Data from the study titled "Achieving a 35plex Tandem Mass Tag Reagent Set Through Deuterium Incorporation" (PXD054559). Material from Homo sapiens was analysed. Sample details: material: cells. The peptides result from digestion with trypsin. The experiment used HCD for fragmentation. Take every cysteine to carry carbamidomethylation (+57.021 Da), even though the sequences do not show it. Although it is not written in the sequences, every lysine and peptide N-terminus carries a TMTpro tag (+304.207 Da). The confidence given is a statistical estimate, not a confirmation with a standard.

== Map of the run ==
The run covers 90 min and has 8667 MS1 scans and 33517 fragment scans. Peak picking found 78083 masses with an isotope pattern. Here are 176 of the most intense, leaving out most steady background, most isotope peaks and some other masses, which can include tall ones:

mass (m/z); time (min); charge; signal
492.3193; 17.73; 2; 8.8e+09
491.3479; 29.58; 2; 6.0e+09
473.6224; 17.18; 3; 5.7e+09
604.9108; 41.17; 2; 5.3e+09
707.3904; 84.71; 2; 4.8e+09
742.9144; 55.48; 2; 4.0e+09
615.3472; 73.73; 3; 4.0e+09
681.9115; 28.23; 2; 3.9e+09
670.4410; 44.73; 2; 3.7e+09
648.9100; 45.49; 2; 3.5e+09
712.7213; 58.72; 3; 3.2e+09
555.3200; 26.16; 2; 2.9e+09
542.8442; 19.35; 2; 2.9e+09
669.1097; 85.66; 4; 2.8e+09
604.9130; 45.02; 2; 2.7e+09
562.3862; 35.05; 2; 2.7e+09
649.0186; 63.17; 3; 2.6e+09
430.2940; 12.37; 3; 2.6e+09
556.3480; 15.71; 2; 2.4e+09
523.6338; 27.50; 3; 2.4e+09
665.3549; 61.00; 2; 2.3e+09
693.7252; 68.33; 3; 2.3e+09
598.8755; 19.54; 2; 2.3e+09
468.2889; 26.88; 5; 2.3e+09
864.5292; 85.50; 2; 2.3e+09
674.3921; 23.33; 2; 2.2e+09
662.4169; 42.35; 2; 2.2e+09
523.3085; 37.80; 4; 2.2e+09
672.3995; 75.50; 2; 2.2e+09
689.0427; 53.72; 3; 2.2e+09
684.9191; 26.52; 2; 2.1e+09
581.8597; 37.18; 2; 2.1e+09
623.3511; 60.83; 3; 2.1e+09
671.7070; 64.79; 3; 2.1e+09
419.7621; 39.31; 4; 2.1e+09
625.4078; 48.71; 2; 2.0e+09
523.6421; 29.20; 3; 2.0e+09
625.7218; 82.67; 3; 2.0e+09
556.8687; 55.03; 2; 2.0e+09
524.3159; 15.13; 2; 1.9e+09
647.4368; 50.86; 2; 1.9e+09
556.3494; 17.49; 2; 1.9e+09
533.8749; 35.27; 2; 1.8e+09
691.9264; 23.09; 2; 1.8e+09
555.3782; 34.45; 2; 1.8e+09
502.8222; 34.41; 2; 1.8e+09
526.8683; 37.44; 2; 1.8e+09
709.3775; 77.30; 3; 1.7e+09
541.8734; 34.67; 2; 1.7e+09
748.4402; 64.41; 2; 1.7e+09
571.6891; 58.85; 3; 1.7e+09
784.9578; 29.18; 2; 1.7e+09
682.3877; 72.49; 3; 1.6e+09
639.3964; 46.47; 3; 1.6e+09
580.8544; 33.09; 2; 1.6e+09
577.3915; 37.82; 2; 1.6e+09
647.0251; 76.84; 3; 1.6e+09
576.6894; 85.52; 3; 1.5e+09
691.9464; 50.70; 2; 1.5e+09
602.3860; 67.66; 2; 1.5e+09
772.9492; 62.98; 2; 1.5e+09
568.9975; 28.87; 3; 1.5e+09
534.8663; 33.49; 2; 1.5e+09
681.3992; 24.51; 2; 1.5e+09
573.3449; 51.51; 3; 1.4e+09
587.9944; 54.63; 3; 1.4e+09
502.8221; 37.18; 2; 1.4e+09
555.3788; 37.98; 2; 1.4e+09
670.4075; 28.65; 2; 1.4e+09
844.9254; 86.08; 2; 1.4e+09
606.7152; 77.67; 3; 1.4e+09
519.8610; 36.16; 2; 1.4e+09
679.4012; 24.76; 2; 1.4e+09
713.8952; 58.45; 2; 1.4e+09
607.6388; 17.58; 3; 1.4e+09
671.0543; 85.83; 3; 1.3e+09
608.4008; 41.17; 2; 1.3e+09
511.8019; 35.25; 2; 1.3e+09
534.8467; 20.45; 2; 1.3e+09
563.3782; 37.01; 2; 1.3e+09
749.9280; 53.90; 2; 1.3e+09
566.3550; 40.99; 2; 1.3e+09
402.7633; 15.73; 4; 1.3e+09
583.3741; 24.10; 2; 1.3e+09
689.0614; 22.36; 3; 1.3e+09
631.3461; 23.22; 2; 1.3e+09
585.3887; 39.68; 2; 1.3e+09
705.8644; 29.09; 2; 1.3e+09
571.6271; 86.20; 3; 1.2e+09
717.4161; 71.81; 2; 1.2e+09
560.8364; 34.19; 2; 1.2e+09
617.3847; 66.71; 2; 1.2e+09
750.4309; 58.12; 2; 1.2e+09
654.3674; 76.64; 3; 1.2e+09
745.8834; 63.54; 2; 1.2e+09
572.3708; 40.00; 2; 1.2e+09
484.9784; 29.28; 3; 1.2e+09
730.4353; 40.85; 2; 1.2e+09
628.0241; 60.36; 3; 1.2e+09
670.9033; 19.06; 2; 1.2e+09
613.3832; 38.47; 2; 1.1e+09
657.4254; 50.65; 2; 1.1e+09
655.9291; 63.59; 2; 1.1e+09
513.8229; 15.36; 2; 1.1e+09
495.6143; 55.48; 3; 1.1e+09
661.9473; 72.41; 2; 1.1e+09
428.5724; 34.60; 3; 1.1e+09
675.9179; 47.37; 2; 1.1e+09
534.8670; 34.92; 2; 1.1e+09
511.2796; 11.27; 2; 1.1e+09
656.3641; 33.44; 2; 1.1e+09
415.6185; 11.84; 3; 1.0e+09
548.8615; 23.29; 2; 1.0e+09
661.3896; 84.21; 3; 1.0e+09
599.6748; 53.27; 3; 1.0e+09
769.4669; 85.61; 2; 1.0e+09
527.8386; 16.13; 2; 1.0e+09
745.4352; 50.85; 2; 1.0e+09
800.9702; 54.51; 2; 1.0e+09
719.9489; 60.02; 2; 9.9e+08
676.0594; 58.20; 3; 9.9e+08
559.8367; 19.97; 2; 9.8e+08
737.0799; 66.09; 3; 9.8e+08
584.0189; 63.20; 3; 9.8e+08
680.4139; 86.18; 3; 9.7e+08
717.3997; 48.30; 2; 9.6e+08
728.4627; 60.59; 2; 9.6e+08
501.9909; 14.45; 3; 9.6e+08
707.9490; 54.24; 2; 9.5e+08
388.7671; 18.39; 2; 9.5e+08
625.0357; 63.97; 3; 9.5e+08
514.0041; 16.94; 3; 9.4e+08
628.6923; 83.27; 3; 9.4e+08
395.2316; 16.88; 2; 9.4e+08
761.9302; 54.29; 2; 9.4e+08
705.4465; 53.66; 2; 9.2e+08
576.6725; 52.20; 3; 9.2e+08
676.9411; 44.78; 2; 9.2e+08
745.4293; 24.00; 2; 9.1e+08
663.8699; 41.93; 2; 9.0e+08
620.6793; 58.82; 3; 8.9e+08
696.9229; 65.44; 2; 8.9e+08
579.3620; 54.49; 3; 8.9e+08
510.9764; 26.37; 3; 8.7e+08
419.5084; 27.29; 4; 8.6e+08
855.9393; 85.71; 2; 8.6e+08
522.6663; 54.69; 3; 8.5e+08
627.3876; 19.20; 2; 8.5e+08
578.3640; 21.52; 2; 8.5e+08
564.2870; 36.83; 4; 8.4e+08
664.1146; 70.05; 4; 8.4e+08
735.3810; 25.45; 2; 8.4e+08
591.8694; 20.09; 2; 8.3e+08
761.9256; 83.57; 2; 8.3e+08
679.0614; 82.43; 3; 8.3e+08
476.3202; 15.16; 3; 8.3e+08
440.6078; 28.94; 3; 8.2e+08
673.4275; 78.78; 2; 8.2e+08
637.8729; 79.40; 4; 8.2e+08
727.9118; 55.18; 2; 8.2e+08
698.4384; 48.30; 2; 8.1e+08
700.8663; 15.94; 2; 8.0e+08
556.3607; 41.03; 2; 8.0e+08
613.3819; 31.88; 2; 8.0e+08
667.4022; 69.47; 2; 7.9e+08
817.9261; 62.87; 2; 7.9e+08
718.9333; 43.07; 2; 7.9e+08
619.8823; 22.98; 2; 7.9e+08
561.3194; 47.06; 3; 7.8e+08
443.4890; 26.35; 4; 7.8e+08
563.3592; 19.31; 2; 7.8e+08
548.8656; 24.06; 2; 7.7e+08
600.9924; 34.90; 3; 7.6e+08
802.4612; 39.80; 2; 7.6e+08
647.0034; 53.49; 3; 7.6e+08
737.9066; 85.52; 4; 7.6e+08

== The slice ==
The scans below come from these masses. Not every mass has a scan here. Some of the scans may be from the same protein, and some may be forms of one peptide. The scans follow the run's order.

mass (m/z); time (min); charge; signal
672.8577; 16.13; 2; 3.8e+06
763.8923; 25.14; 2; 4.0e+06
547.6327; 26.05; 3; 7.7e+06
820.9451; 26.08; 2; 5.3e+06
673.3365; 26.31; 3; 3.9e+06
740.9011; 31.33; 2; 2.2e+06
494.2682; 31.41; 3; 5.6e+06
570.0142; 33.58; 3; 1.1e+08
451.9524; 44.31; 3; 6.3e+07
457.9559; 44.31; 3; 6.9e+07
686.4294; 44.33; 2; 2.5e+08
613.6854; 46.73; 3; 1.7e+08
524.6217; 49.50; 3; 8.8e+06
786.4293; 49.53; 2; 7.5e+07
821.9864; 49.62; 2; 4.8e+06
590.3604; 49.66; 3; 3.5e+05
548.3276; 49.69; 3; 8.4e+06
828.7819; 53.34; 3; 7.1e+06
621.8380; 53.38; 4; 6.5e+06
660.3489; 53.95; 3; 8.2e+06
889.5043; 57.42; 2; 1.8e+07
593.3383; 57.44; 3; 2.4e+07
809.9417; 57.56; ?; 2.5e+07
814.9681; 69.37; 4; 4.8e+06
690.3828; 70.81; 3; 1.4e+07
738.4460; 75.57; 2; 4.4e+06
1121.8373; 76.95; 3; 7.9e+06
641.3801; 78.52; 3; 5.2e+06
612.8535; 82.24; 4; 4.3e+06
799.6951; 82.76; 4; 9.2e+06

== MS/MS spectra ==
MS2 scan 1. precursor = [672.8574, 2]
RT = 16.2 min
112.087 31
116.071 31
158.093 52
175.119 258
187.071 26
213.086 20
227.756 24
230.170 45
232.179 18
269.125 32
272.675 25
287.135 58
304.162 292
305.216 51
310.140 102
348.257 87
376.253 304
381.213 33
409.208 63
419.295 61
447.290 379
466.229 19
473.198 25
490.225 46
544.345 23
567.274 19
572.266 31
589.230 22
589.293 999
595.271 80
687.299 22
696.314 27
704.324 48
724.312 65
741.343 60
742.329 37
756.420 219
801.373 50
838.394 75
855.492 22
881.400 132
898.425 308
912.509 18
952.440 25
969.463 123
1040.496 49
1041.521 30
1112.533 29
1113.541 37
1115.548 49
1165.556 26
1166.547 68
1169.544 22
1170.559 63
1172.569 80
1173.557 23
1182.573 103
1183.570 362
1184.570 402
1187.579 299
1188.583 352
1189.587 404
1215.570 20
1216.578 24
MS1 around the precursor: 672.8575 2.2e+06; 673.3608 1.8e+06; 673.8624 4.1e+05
Labelled peaks: 175.119 y1, 304.162 y2, 490.225 y4, 589.293 y5, 704.324 y6, 801.373 y7, 898.425 y8, 969.463 y9, 376.253 b1, 447.290 b2, 544.345 b3, 756.420 b5, 855.492 b6, 912.509 b7, 158.093 y1-NH3, 287.135 y2-NH3, 473.198 y4-NH3, 572.266 y5-NH3, 687.299 y6-NH3, 881.400 y8-NH3, 952.440 y9-NH3, 348.257 a1, 419.295 a2, 187.071 internal GE, 213.086 internal PD, 310.140 internal PPD, 409.208 internal PPDV, 466.229 internal PPDVG, 595.271 internal PPDVGE, 112.087 immonium R-NH3, 305.216 tag ion
Ranked matches:
- AAPPDVGEER (confident, 99%)

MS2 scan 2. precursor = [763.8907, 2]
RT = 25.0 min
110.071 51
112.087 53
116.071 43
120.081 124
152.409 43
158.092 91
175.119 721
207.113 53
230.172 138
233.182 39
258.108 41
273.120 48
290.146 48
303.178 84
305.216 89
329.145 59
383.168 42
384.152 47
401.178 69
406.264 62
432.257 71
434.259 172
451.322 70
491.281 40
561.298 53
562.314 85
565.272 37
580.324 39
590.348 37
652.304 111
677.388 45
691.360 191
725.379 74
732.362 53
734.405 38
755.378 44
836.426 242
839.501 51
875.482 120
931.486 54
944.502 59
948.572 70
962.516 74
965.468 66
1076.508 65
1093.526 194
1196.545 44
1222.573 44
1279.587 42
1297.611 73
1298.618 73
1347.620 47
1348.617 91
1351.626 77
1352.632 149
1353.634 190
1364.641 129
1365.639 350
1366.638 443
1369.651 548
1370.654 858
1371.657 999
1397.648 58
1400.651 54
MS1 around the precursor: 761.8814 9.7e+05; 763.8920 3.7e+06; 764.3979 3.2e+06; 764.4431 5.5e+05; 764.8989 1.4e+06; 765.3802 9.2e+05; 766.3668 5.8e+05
Labelled peaks: 175.119 y1, 290.146 y2, 565.272 y4, 652.304 y5, 836.426 y7, 965.468 y8, 1093.526 y9, 434.259 b1, 562.314 b2, 691.360 b3, 875.482 b5, 962.516 b6, 158.092 y1-NH3, 273.120 y2-NH3, 401.178 y3-NH3, 1076.508 y9-NH3, 944.502 b6-H2O, 406.264 a1, 755.378 prec-NH3(2+), 329.145 internal QEA, 112.087 immonium R-NH3, 120.081 immonium F, 305.216 tag ion
Ranked matches:
- EQEAISFQDR (confident, 99%)

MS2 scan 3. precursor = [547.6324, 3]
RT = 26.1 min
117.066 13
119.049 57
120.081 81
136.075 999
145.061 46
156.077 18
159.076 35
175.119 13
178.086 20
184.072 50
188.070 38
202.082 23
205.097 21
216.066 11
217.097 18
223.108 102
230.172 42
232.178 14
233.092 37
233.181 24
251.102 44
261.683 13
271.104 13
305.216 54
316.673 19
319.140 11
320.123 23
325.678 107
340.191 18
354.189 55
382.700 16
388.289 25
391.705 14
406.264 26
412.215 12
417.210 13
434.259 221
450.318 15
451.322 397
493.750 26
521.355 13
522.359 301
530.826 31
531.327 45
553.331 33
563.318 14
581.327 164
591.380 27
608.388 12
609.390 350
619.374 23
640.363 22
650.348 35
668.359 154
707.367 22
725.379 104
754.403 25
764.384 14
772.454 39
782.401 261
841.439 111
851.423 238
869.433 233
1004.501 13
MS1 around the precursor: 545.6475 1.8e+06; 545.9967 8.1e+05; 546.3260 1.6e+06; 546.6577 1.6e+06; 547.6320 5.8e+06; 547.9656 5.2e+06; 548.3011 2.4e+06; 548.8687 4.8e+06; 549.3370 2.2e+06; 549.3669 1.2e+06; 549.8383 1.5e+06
Labelled peaks: 451.322 y1, 522.359 y2, 261.683 y2(2+), 609.390 y3, 772.454 y4, 434.259 b1, 581.327 b2, 668.359 b3, 725.379 b4, 782.401 b5, 869.433 b6, 591.380 y3-H2O, 563.318 b2-H2O, 650.348 b3-H2O, 707.367 b4-H2O, 851.423 b6-H2O, 406.264 a1, 553.331 a2, 640.363 a3, 754.403 a5, 841.439 a6, 117.066 internal SG-CO, 145.061 internal SG, 159.076 internal SA, 184.072 internal SGG-H2O, 202.082 internal SGG, 223.108 internal SY-CO, 233.092 internal SY-H2O, 251.102 internal SY, 120.081 immonium F, 136.075 immonium Y, 305.216 tag ion
Ranked matches:
- EFSGGSYSAK (confident, 99%)

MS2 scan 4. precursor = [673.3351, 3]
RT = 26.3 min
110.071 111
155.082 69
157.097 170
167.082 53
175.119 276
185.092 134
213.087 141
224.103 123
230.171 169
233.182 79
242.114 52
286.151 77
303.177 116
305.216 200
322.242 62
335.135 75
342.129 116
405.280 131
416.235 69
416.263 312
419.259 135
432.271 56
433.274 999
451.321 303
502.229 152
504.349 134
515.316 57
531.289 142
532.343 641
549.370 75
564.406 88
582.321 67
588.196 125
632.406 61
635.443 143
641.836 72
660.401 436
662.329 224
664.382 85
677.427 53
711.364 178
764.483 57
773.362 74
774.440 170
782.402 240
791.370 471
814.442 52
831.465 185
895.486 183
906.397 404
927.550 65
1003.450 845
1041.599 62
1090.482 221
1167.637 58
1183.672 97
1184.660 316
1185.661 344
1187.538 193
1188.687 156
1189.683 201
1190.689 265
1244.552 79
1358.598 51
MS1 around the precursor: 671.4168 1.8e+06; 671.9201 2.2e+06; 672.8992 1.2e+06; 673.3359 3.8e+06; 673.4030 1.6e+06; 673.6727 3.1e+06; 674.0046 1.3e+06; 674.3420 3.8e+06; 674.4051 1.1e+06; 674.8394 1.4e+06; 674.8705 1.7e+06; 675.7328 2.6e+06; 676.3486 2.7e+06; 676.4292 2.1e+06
Labelled peaks: 175.119 y1, 303.177 y2, 416.263 y3, 531.289 y4, 662.329 y5, 791.370 y6, 906.397 y7, 1003.450 y8, 502.229 y8(2+), 1090.482 y9, 1187.538 y10, 1244.552 y11, 1358.598 y12, 433.274 b1, 532.343 b2, 660.401 b3, 774.440 b4, 831.465 b5, 286.151 y2-NH3, 773.362 y6-H2O, 515.316 b2-NH3, 814.442 b5-NH3, 405.280 a1, 504.349 a2, 632.406 a3, 155.082 internal GP, 157.097 internal PS-CO, 167.082 internal PS-H2O, 185.092 internal PS, 213.087 internal PD, 224.103 internal GPS-H2O, 242.114 internal GPS, 342.129 internal PDE, 588.196 internal PDEMD, 305.216 tag ion
Ranked matches:
- QVQNGPSPDEMDIQR (confident, 99%)

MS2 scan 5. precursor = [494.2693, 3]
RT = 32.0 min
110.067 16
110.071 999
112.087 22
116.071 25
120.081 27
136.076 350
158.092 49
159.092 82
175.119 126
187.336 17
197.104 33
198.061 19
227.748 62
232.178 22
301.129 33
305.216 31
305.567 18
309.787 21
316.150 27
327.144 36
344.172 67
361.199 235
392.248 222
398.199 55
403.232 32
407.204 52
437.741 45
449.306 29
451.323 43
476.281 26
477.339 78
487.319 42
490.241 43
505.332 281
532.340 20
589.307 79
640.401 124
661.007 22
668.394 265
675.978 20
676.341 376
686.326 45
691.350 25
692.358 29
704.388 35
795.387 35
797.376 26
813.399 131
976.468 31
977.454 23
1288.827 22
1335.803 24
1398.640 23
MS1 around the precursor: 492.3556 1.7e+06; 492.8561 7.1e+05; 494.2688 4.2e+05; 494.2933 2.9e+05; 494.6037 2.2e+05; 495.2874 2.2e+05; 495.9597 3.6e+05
Labelled peaks: 175.119 y1, 361.199 y2, 490.241 y3, 589.307 y4, 676.341 y5, 813.399 y6, 407.204 y6(2+), 976.468 y7, 392.248 b1, 505.332 b2, 668.394 b3, 403.232 b4(2+), 158.092 y1-NH3, 344.172 y2-NH3, 795.387 y6-H2O, 398.199 y6-H2O(2+), 487.319 b2-H2O, 437.741 b5-H2O(2+), 477.339 a2, 640.401 a3, 301.129 internal YH, 316.150 internal SVE, 110.071 immonium H, 112.087 immonium R-NH3, 136.076 immonium Y, 159.092 immonium W, 305.216 tag ion
Ranked matches:
- SLYHSVEWR (confident, 99%)

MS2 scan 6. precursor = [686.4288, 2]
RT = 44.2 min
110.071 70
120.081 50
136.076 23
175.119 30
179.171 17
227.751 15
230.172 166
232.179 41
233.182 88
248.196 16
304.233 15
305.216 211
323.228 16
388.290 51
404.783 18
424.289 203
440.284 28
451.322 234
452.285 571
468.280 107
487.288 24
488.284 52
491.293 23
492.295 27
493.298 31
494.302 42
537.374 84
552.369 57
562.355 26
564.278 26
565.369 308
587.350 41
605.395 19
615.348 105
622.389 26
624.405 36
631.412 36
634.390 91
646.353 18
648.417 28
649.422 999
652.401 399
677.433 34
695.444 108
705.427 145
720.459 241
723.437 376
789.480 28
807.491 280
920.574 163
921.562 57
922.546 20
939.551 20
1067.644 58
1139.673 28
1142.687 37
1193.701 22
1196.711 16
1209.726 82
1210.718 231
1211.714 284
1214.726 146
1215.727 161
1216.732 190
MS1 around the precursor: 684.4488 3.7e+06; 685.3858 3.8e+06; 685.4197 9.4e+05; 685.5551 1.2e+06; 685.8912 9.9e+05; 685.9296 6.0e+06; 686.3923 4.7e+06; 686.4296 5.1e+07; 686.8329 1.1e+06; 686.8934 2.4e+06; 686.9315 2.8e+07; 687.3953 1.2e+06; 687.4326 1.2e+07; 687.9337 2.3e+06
Labelled peaks: 451.322 y1, 552.369 y2, 649.422 y3, 720.459 y4, 807.491 y5, 920.574 y6, 452.285 b1, 565.369 b2, 652.401 b3, 723.437 b4, 631.412 y3-H2O, 789.480 y5-H2O, 634.390 b3-H2O, 705.427 b4-H2O, 424.289 a1, 537.374 a2, 624.405 a3, 695.444 a4, 120.081 immonium F, 305.216 tag ion
Ranked matches:
- FISAPTK (confident, 99%)

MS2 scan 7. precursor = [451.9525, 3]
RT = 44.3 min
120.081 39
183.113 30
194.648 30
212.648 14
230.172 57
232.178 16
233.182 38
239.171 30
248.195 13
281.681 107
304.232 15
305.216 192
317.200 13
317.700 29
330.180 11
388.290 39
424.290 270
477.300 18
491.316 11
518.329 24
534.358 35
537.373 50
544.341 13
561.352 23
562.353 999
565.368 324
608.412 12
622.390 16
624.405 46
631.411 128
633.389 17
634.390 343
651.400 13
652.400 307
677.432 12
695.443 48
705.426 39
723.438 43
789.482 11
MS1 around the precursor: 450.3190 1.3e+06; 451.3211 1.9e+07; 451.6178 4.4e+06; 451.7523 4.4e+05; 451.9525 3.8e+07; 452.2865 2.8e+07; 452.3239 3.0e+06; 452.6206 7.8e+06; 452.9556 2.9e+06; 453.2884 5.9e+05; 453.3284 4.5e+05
Relative to scan 6, this peptide measures about 18.01 Da lighter. Recurring here: scan 6's b2, b3 and b4. Shifted by that mass: scan 6's y2 to 534.358, y3 to 631.411, y5 to 789.482.
Labelled peaks: 534.358 y2, 631.411 y3, 789.482 y5, 565.368 b2, 652.400 b3, 723.438 b4, 634.390 b3-H2O, 705.426 b4-H2O, 424.290 a1, 537.373 a2, 624.405 a3, 695.443 a4, 120.081 immonium F, 305.216 tag ion
Ranked matches:
- FISAPT[-18.0106]K (fairly confident, 90%)

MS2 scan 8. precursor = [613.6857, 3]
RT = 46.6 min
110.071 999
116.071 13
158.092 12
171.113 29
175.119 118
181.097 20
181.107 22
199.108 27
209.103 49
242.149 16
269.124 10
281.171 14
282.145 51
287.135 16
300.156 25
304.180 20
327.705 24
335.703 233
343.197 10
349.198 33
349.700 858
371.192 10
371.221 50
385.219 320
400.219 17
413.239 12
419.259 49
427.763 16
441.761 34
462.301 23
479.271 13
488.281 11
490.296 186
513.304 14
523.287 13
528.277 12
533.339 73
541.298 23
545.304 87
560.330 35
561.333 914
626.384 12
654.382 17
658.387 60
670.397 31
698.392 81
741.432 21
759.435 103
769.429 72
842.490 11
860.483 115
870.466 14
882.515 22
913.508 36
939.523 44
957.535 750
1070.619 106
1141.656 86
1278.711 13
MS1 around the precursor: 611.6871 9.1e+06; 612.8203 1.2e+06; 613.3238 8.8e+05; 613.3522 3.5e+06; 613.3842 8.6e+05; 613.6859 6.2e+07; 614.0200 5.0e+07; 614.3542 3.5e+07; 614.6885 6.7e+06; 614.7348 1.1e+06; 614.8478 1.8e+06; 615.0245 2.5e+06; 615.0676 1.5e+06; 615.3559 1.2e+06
Labelled peaks: 175.119 y1, 488.281 y4, 545.304 y5, 658.387 y6, 759.435 y7, 860.483 y8, 957.535 y9, 479.271 y9(2+), 1070.619 y10, 1141.656 y11, 1278.711 y12, 419.259 b1, 490.296 b2, 561.333 b3, 698.392 b4, 349.700 b4(2+), 769.429 b5, 385.219 b5(2+), 882.515 b6, 441.761 b6(2+), 158.092 y1-NH3, 287.135 y2-NH3, 400.219 y3-NH3, 528.277 y5-NH3, 741.432 y7-H2O, 371.221 y7-H2O(2+), 939.523 y9-H2O, 462.301 a2, 533.339 a3, 670.397 a4, 171.113 internal LG, 181.097 internal PT-H2O, 181.107 internal AH-CO, 199.108 internal PT, 209.103 internal AH, 242.149 internal LGA, 282.145 internal PTT-H2O, 300.156 internal PTT, 343.197 internal TLGA, 371.192 internal GALE, 413.239 internal LPTT, 541.298 internal PTTLGA, 110.071 immonium H
Ranked matches:
- NAAHALPTTLGALER (confident, 99%)

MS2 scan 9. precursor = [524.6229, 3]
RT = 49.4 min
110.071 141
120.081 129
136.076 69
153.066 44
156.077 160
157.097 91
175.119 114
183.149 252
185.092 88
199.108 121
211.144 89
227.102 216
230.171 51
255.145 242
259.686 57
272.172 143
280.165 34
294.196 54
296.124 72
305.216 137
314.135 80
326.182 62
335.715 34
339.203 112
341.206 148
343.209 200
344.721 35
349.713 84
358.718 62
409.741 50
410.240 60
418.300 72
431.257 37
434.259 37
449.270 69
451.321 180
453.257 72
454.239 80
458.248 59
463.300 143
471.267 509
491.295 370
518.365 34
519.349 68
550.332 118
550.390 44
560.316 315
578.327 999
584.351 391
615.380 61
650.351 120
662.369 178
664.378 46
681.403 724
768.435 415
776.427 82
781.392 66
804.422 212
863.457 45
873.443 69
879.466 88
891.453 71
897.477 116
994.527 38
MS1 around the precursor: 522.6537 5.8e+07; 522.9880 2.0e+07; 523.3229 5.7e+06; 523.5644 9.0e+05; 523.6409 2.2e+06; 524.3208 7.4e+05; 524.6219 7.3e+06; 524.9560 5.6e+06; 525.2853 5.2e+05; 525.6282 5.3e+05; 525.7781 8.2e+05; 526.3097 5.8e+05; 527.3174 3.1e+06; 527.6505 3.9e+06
Labelled peaks: 175.119 y1, 272.172 y2, 343.209 y3, 471.267 y4, 584.351 y5, 681.403 y6, 341.206 y6(2+), 768.435 y7, 897.477 y8, 994.527 y9, 491.295 b1, 578.327 b2, 804.422 b4, 891.453 b5, 255.145 y2-NH3, 326.182 y3-NH3, 453.257 y4-H2O, 454.239 y4-NH3, 664.378 y6-NH3, 879.466 y8-H2O, 560.316 b2-H2O, 873.443 b5-H2O, 463.300 a1, 550.332 a2, 776.427 a4, 863.457 a5, 157.097 internal SP-CO, 183.149 internal PL-CO, 185.092 internal SP, 199.108 internal PE-CO, 211.144 internal PL, 227.102 internal PE, 296.124 internal SPE-H2O, 314.135 internal SPE, 339.203 internal PLQ, 410.240 internal PLQA, 305.216 tag ion
Ranked matches:
- WSPESPLQAPR (confident, 99%)

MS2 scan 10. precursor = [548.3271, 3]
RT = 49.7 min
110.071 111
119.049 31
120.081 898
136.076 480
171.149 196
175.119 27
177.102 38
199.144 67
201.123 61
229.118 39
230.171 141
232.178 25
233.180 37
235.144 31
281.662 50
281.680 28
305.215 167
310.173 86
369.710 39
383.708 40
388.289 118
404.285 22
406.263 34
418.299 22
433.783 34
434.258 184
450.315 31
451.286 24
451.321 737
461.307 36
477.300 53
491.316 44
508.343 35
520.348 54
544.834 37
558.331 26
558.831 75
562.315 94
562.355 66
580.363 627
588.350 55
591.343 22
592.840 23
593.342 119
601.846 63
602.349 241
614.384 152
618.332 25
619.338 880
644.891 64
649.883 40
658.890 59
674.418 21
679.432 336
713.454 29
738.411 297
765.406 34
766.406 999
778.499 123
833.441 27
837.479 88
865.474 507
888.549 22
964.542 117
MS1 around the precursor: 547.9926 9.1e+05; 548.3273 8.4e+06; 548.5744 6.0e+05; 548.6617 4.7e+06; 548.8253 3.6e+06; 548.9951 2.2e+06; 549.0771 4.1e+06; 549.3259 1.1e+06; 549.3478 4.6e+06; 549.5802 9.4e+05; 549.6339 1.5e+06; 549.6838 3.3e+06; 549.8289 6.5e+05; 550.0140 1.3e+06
Labelled peaks: 451.321 y1, 580.363 y2, 679.432 y3, 778.499 y4, 434.258 b1, 562.315 b2, 619.338 b3, 766.406 b4, 865.474 b5, 964.542 b6, 562.355 y2-H2O, 281.680 y2-H2O(2+), 406.263 a1, 591.343 a3, 738.411 a4, 837.479 a5, 171.149 internal VV-CO, 199.144 internal VV, 201.123 internal VE-CO, 229.118 internal VE, 120.081 immonium F, 305.215 tag ion
Ranked matches:
- EQGFVVVEK (confident, 99%)

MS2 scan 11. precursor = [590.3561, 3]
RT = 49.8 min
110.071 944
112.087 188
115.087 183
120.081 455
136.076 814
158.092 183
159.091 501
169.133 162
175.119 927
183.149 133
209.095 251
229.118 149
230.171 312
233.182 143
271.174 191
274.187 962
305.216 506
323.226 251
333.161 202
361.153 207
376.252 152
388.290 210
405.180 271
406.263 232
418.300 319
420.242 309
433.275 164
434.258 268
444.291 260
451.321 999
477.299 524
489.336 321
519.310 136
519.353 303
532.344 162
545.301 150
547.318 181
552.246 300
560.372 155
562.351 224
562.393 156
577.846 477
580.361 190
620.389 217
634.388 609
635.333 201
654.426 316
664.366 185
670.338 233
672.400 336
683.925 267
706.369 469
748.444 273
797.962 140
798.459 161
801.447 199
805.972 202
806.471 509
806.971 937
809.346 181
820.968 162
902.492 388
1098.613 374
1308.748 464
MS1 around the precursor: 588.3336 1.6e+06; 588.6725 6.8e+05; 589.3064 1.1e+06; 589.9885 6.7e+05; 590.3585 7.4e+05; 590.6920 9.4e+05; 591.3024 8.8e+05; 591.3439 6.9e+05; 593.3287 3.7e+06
Labelled peaks: 175.119 y1, 274.187 y2, 672.400 y6, 801.447 y7, 902.492 y8, 1098.613 y10, 1308.748 y12, 577.846 b8(2+), 634.388 b9(2+), 683.925 b10(2+), 748.444 b11(2+), 158.092 y1-NH3, 271.174 b2-NH3(2+), 654.426 b3-NH3, 112.087 immonium R-NH3, 305.216 tag ion
Ranked matches:
- RPLPVTEGLVEVR (fairly confident, 90%)

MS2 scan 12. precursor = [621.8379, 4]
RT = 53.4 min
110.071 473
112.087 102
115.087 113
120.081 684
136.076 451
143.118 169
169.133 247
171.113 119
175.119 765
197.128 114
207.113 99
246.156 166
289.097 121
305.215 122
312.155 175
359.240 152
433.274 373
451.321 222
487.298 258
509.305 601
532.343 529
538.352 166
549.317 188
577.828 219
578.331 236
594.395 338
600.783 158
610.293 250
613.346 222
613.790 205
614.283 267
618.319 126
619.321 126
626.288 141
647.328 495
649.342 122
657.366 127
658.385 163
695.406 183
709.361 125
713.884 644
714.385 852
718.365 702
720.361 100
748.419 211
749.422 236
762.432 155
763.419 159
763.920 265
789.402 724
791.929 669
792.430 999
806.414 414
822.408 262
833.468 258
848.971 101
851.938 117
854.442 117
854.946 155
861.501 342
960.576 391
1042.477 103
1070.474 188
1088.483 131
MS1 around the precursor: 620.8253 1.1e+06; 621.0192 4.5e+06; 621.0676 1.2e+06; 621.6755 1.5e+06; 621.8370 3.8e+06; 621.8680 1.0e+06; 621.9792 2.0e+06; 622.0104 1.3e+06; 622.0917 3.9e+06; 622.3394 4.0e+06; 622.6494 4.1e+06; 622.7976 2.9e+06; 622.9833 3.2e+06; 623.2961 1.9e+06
Labelled peaks: 175.119 y1, 246.156 y2, 359.240 y3, 487.298 y4, 647.328 y5, 718.365 y6, 789.402 y7, 433.274 b2, 649.342 b4, 748.419 b5, 861.501 b6, 960.576 b7, 549.317 b8(2+), 577.828 b9(2+), 613.346 b10(2+), 713.884 b13(2+), 763.419 b14(2+), 791.929 b15(2+), 110.071 immonium H, 112.087 immonium R-NH3, 305.215 tag ion, 578.331 b9(2+)+i, 714.385 b13(2+)+i, 763.920 b14(2+)+i, 792.430 b15(2+)+i
Ranked matches:
- AGESVLVHGASGGVGLAACQIAR (confident, 99%)

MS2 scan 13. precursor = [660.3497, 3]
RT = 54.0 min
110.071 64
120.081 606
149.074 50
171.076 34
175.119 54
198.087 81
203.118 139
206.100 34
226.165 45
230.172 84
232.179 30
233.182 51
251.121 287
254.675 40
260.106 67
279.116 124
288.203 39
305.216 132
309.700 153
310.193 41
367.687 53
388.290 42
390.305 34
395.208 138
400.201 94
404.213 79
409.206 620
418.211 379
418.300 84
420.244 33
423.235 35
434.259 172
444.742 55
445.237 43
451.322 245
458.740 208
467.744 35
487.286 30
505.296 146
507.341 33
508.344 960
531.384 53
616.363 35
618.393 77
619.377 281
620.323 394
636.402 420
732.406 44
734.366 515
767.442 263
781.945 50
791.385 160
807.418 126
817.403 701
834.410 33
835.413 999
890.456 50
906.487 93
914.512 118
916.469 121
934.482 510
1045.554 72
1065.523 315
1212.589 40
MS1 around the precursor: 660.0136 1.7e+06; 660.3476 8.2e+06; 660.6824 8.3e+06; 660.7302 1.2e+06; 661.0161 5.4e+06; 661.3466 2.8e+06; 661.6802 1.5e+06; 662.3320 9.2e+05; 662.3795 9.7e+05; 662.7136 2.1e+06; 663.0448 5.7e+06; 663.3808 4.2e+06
Labelled peaks: 451.322 y1, 226.165 y1(2+), 508.344 y2, 254.675 y2(2+), 636.402 y3, 767.442 y4, 914.512 y5, 1045.554 y6, 434.259 b1, 505.296 b2, 620.323 b3, 734.366 b4, 835.413 b5, 934.482 b6, 1065.523 b7, 1212.589 b8, 618.393 y3-H2O, 619.377 y3-NH3, 310.193 y3-NH3(2+), 487.286 b2-H2O, 817.403 b5-H2O, 916.469 b6-H2O, 807.418 a5, 906.487 a6, 251.121 internal MF-CO, 260.106 internal MQ, 279.116 internal MF, 120.081 immonium F, 305.216 tag ion
Ranked matches:
- EADNTVMFMQGK (confident, 99%)

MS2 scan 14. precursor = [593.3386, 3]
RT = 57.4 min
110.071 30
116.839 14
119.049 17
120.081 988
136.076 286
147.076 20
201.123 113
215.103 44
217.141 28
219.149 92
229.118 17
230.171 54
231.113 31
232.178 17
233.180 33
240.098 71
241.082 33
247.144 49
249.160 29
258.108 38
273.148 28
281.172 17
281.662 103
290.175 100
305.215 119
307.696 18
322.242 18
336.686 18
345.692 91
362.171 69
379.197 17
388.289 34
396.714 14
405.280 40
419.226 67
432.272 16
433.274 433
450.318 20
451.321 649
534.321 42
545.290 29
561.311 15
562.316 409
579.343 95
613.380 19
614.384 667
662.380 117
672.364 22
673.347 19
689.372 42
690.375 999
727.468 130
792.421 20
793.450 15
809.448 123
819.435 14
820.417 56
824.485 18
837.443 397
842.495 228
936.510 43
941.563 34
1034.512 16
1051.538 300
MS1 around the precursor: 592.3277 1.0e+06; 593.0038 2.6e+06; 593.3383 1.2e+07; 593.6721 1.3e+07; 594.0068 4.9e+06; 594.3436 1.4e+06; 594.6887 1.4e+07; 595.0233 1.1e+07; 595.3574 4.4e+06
Labelled peaks: 451.321 y1, 614.384 y2, 307.696 y2(2+), 727.468 y3, 842.495 y4, 941.563 y5, 433.274 b1, 562.316 b2, 690.375 b3, 837.443 b4, 936.510 b5, 1051.538 b6, 824.485 y4-H2O, 545.290 b2-NH3, 672.364 b3-H2O, 673.347 b3-NH3, 819.435 b4-H2O, 820.417 b4-NH3, 1034.512 b6-NH3, 405.280 a1, 534.321 a2, 662.380 a3, 809.448 a4, 201.123 internal DL-CO, 215.103 internal VD, 219.149 internal FV-CO, 229.118 internal DL, 240.098 internal EQ-H2O, 247.144 internal FV, 258.108 internal EQ, 362.171 internal FVD, 120.081 immonium F, 136.076 immonium Y, 305.215 tag ion
Ranked matches:
- QEQFVDLYK (confident, 99%)

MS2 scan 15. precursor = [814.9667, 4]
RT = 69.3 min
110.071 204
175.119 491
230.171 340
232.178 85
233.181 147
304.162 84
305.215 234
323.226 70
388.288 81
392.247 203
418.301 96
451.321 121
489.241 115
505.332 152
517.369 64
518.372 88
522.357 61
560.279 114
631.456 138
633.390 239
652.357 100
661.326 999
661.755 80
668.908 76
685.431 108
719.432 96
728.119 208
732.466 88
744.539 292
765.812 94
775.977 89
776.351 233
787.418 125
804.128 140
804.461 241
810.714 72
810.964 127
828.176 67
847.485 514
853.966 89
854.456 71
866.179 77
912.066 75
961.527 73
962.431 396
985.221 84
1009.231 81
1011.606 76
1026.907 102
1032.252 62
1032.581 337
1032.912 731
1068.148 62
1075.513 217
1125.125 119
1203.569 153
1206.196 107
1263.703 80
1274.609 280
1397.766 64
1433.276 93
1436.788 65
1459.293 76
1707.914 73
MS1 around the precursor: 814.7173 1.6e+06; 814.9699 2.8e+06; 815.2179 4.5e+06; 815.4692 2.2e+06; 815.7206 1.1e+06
Labelled peaks: 175.119 y1, 304.162 y2, 489.241 y4, 560.279 y5, 661.326 y6, 776.351 y7, 962.431 y8, 1075.513 y9, 1203.569 y10, 1274.609 y11, 853.966 y12(2+), 804.128 y16(3+), 392.247 b1, 505.332 b2, 633.390 b3, 732.466 b4, 847.485 b5, 668.908 b7(2+), 719.432 b8(2+), 775.977 b9(2+), 661.755 b10(3+), 685.431 b11(3+), 728.119 b12(3+), 765.812 b13(3+), 866.179 b15(3+), 810.714 prec-NH3(4+), 305.215 tag ion, 804.461 y16(3+)+i, 810.964 prec-NH3(4+)+i
Ranked matches:
- SIQVDGKTIKAQIWDTAGQER (confident, 99%)

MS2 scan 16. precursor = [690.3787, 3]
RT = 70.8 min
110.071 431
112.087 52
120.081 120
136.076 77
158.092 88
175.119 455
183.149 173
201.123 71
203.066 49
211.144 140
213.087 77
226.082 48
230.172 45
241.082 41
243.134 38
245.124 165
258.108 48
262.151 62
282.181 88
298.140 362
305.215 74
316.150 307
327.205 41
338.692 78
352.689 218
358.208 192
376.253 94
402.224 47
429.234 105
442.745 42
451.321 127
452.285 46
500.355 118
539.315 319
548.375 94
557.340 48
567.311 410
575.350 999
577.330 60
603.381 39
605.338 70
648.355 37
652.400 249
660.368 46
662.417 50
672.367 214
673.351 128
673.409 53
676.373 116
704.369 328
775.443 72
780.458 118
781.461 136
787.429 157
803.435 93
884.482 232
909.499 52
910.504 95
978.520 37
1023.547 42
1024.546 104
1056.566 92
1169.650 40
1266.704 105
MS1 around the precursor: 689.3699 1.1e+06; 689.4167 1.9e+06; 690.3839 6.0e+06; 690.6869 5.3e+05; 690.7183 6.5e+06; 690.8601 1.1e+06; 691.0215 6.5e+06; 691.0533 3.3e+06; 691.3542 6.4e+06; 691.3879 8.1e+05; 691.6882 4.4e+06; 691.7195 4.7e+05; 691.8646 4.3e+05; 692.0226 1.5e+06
Labelled peaks: 175.119 y1, 500.355 y4, 787.429 y7, 884.482 y8, 442.745 y8(2+), 1056.566 y10, 1169.650 y11, 1266.704 y12, 452.285 b1, 567.311 b2, 704.369 b3, 352.689 b3(2+), 803.435 b4, 402.224 b4(2+), 158.092 y1-NH3, 539.315 a2, 676.373 a3, 775.443 a4, 282.181 internal PLA, 110.071 immonium H, 112.087 immonium R-NH3, 120.081 immonium F, 305.215 tag ion
Ranked matches:
- FDHVPLATPN[+0.9840]GDVLIR (leaning, 80%)

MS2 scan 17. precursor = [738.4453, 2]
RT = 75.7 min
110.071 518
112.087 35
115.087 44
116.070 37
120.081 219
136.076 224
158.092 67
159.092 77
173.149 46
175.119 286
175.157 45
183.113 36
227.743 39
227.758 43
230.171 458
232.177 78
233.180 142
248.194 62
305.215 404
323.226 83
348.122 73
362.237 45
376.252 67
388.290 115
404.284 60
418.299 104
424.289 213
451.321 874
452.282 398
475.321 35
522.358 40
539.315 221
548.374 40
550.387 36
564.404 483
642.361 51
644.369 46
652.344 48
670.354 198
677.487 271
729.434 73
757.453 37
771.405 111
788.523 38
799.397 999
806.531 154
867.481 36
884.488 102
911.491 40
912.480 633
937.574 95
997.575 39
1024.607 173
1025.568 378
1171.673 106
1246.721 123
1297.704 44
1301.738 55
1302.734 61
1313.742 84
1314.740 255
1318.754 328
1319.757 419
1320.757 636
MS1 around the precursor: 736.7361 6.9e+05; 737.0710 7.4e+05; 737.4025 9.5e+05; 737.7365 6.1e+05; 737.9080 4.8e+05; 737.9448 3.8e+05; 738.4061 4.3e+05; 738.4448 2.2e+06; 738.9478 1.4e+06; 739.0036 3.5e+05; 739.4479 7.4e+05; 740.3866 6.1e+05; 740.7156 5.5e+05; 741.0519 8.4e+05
Labelled peaks: 451.321 y1, 564.404 y2, 677.487 y3, 806.531 y4, 937.574 y5, 1024.607 y6, 452.282 b1, 539.315 b2, 670.354 b3, 799.397 b4, 912.480 b5, 1025.568 b6, 788.523 y4-H2O, 652.344 b3-H2O, 424.289 a1, 642.361 a3, 771.405 a4, 884.488 a5, 997.575 a6, 729.434 prec-H2O(2+), 348.122 internal SME, 120.081 immonium F, 305.215 tag ion
Ranked matches:
- FSMEILK (fairly confident, 90%)
- FSMELLK (doubtful, 10%)

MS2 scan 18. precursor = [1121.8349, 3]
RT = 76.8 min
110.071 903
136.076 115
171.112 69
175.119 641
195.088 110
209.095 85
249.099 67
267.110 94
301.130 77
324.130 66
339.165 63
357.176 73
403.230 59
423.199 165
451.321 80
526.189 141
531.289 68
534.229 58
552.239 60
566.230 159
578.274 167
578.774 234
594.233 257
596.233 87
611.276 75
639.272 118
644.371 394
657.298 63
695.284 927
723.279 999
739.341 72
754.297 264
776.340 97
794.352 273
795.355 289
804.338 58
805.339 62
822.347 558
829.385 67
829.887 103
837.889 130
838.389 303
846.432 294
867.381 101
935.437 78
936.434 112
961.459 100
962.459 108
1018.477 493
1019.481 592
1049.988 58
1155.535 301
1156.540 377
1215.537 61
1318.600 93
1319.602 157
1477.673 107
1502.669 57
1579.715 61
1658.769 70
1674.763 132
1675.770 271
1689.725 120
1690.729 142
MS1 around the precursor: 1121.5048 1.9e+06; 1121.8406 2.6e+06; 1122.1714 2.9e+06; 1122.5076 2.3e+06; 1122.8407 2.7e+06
Labelled peaks: none
Ranked matches: unidentified

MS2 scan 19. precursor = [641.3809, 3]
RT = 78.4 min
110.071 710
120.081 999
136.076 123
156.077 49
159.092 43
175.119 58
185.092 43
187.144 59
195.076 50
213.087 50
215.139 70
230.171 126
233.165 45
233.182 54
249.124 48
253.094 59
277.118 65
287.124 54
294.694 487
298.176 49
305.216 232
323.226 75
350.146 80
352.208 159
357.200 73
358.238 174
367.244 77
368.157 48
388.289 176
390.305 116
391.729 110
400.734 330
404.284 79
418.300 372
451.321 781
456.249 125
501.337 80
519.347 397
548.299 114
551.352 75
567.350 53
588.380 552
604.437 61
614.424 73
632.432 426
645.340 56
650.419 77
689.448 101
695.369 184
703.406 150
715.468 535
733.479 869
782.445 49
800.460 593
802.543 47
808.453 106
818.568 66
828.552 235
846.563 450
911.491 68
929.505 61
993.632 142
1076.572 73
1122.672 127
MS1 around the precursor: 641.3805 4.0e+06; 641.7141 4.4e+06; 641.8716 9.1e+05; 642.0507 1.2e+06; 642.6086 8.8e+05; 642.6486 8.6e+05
Labelled peaks: 451.321 y1, 588.380 y2, 294.694 y2(2+), 703.406 y3, 352.208 y3(2+), 800.460 y4, 400.734 y4(2+), 929.505 y5, 1076.572 y6, 418.300 b1, 519.347 b2, 632.432 b3, 733.479 b4, 846.563 b5, 993.632 b6, 1122.672 b7, 782.445 y4-H2O, 391.729 y4-H2O(2+), 911.491 y5-H2O, 456.249 y5-H2O(2+), 501.337 b2-H2O, 614.424 b3-H2O, 715.468 b4-H2O, 828.552 b5-H2O, 390.305 a1, 604.437 a3, 818.568 a5, 185.092 internal PD-CO, 187.144 internal TL-CO, 213.087 internal PD, 215.139 internal TL, 249.124 internal FE-CO, 253.094 internal DH, 277.118 internal FE, 350.146 internal PDH, 110.071 immonium H, 120.081 immonium F, 305.216 tag ion
Ranked matches:
- ITLTLFEPDHK (confident, 99%)

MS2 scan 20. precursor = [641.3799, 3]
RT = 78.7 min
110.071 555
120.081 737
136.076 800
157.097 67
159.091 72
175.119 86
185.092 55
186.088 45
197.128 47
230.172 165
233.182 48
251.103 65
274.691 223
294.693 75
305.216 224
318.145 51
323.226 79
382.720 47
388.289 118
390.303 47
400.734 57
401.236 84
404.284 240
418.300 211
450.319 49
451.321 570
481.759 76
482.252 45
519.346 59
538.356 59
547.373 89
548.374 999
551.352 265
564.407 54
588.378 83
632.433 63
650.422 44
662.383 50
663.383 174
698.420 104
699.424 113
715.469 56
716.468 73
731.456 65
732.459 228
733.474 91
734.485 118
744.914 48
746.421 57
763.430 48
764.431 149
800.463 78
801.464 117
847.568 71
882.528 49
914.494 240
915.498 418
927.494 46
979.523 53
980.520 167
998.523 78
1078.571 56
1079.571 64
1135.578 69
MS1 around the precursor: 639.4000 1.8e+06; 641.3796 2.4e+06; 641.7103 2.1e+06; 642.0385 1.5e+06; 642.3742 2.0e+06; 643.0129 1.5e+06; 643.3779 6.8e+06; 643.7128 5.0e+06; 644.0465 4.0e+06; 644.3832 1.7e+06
The same precursor as scan 19 and at about the same time. Recurring here: that scan's b2, b3, b4, y1, y2, y2(2+), y4 and y4(2+).
Labelled peaks: 451.321 y1, 588.378 y2, 294.693 y2(2+), 800.463 y4, 400.734 y4(2+), 418.300 b1, 519.346 b2, 632.433 b3, 733.474 b4, 715.469 b4-H2O, 390.303 a1, 110.071 immonium H, 120.081 immonium F, 305.216 tag ion
Ranked matches:
- ITLTLFEPDHK (confident, 99%)

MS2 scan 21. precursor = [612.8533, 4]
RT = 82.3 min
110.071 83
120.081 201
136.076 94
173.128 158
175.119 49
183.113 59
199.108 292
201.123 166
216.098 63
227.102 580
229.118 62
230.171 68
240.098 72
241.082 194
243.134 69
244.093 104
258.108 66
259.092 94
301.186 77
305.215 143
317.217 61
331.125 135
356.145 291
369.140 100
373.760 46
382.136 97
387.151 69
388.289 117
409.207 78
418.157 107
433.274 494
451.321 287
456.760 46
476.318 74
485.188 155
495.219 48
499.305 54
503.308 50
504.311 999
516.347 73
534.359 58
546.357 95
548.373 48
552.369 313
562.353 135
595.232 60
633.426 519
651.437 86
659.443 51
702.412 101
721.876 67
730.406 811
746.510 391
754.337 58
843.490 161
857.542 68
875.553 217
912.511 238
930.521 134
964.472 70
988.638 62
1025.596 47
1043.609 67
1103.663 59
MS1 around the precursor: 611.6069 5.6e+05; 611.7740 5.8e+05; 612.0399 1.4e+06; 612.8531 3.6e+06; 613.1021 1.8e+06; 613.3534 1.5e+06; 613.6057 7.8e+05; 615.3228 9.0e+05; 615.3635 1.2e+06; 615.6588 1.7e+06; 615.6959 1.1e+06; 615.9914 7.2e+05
Labelled peaks: none
Ranked matches: no peptide assigned

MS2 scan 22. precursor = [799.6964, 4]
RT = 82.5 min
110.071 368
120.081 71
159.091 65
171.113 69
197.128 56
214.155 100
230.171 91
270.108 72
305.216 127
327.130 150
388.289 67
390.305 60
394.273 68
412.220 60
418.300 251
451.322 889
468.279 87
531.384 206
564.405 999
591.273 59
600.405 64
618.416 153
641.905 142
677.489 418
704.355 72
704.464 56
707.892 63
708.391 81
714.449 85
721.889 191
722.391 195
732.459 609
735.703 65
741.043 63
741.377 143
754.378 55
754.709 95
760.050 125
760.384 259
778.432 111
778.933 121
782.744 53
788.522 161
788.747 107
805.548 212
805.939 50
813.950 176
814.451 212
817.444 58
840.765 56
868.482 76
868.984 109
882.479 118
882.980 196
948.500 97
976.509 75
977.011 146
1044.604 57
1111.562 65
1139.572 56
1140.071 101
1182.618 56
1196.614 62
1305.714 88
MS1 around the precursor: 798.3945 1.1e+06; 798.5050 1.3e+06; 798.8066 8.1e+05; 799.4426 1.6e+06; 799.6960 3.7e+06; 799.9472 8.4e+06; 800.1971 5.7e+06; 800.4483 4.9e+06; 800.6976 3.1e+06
Labelled peaks: 451.322 y1, 564.405 y2, 677.489 y3, 805.548 y4, 418.300 b1, 531.384 b2, 618.416 b3, 732.459 b4, 1044.604 b7, 1305.714 b9, 721.889 b10(2+), 778.432 b11(2+), 813.950 b12(2+), 882.479 b13(2+), 976.509 b15(2+), 741.043 b18(3+), 1139.572 b19(2+), 760.050 b19(3+), 788.522 y4-NH3, 868.984 y14-NH3(2+), 600.405 b3-H2O, 714.449 b4-H2O, 390.305 a1, 704.464 a4, 171.113 internal GI, 270.108 internal PGD, 327.130 internal GPGD, 412.220 internal ISNP, 110.071 immonium H, 120.081 immonium F, 305.216 tag ion, 722.391 b10(2+)+i, 741.377 b18(3+)+i, 760.384 b19(3+)+i, 778.933 b11(2+)+i, 814.451 b12(2+)+i, 882.980 b13(2+)+i, 977.011 b15(2+)+i, 1140.071 b19(2+)+i
Ranked matches:
- LISNPTNFNHIAHMGPGDGIQILK (confident, 99%)

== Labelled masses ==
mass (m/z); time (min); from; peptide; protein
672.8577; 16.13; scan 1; AAPPDVGEER; MEPCE
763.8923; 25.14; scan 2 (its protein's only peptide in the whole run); EQEAISFQDR; CCDC91 (rests on one peptide)
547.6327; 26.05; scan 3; EFSGGSYSAK; CDC42BPA
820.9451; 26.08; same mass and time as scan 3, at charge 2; EFSGGSYSAK; CDC42BPA
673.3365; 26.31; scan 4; QVQNGPSPDEMDIQR; EVL
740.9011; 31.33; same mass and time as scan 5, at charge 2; SLYHSVEWR; COLGALT1
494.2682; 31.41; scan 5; SLYHSVEWR; COLGALT1
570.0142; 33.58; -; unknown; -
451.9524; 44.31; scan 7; FISAPT[-18.0106]K; COLGALT1
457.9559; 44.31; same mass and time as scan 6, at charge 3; FISAPTK; COLGALT1
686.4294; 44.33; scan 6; FISAPTK; COLGALT1
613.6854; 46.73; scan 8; NAAHALPTTLGALER; COLGALT1
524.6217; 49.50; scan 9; WSPESPLQAPR; COLGALT1
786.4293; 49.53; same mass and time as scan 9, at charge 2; WSPESPLQAPR; COLGALT1
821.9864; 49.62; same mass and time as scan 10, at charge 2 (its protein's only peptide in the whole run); EQGFVVVEK; NCOA7 (rests on one peptide)
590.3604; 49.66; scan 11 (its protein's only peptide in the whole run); RPLPVTEGLVEVR; LOXL3 (rests on one peptide)
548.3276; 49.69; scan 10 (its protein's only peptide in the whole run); EQGFVVVEK; NCOA7 (rests on one peptide)
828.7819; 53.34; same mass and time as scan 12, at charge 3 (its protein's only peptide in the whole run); AGESVLVHGASGGVGLAACQIAR; CRYZ (rests on one peptide)
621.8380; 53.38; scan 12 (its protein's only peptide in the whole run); AGESVLVHGASGGVGLAACQIAR; CRYZ (rests on one peptide)
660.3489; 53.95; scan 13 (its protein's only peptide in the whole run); EADNTVMFMQGK; CHUK (rests on one peptide)
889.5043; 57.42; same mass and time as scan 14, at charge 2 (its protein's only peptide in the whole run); QEQFVDLYK; ATP13A1 (rests on one peptide)
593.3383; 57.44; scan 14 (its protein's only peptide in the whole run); QEQFVDLYK; ATP13A1 (rests on one peptide)
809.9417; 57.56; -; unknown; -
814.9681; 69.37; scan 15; SIQVDGKTIKAQIWDTAGQER; RAB11B (or a close relative)
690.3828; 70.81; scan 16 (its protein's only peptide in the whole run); FDHVPLATPN[+0.9840]GDVLIR (uncertain); ABCD3, if the peptide is right (rests on one peptide)
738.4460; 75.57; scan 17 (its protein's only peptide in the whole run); FSMEILK; AARS2 (or a close relative) (rests on one peptide)
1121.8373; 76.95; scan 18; unknown; -
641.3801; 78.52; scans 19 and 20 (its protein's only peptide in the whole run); ITLTLFEPDHK; UBN1 (rests on one peptide)
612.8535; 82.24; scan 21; unknown; -
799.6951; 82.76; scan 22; LISNPTNFNHIAHMGPGDGIQILK; CDC42BPA

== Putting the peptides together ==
- Scans 3 and 22: 2 peptides of Serine/threonine-protein kinase MRCK alpha (CDC42BPA, Q5VT25). These scans cover residues 1570-1593 and 1649-1658 of its 1732 residues.
- Scans 5, 6, 7, 8 and 9: 4 peptides of Procollagen galactosyltransferase 1 (COLGALT1, Q8NBJ5). These scans cover residues 43-53, 62-76, 110-118 and 327-333 of its 622 residues.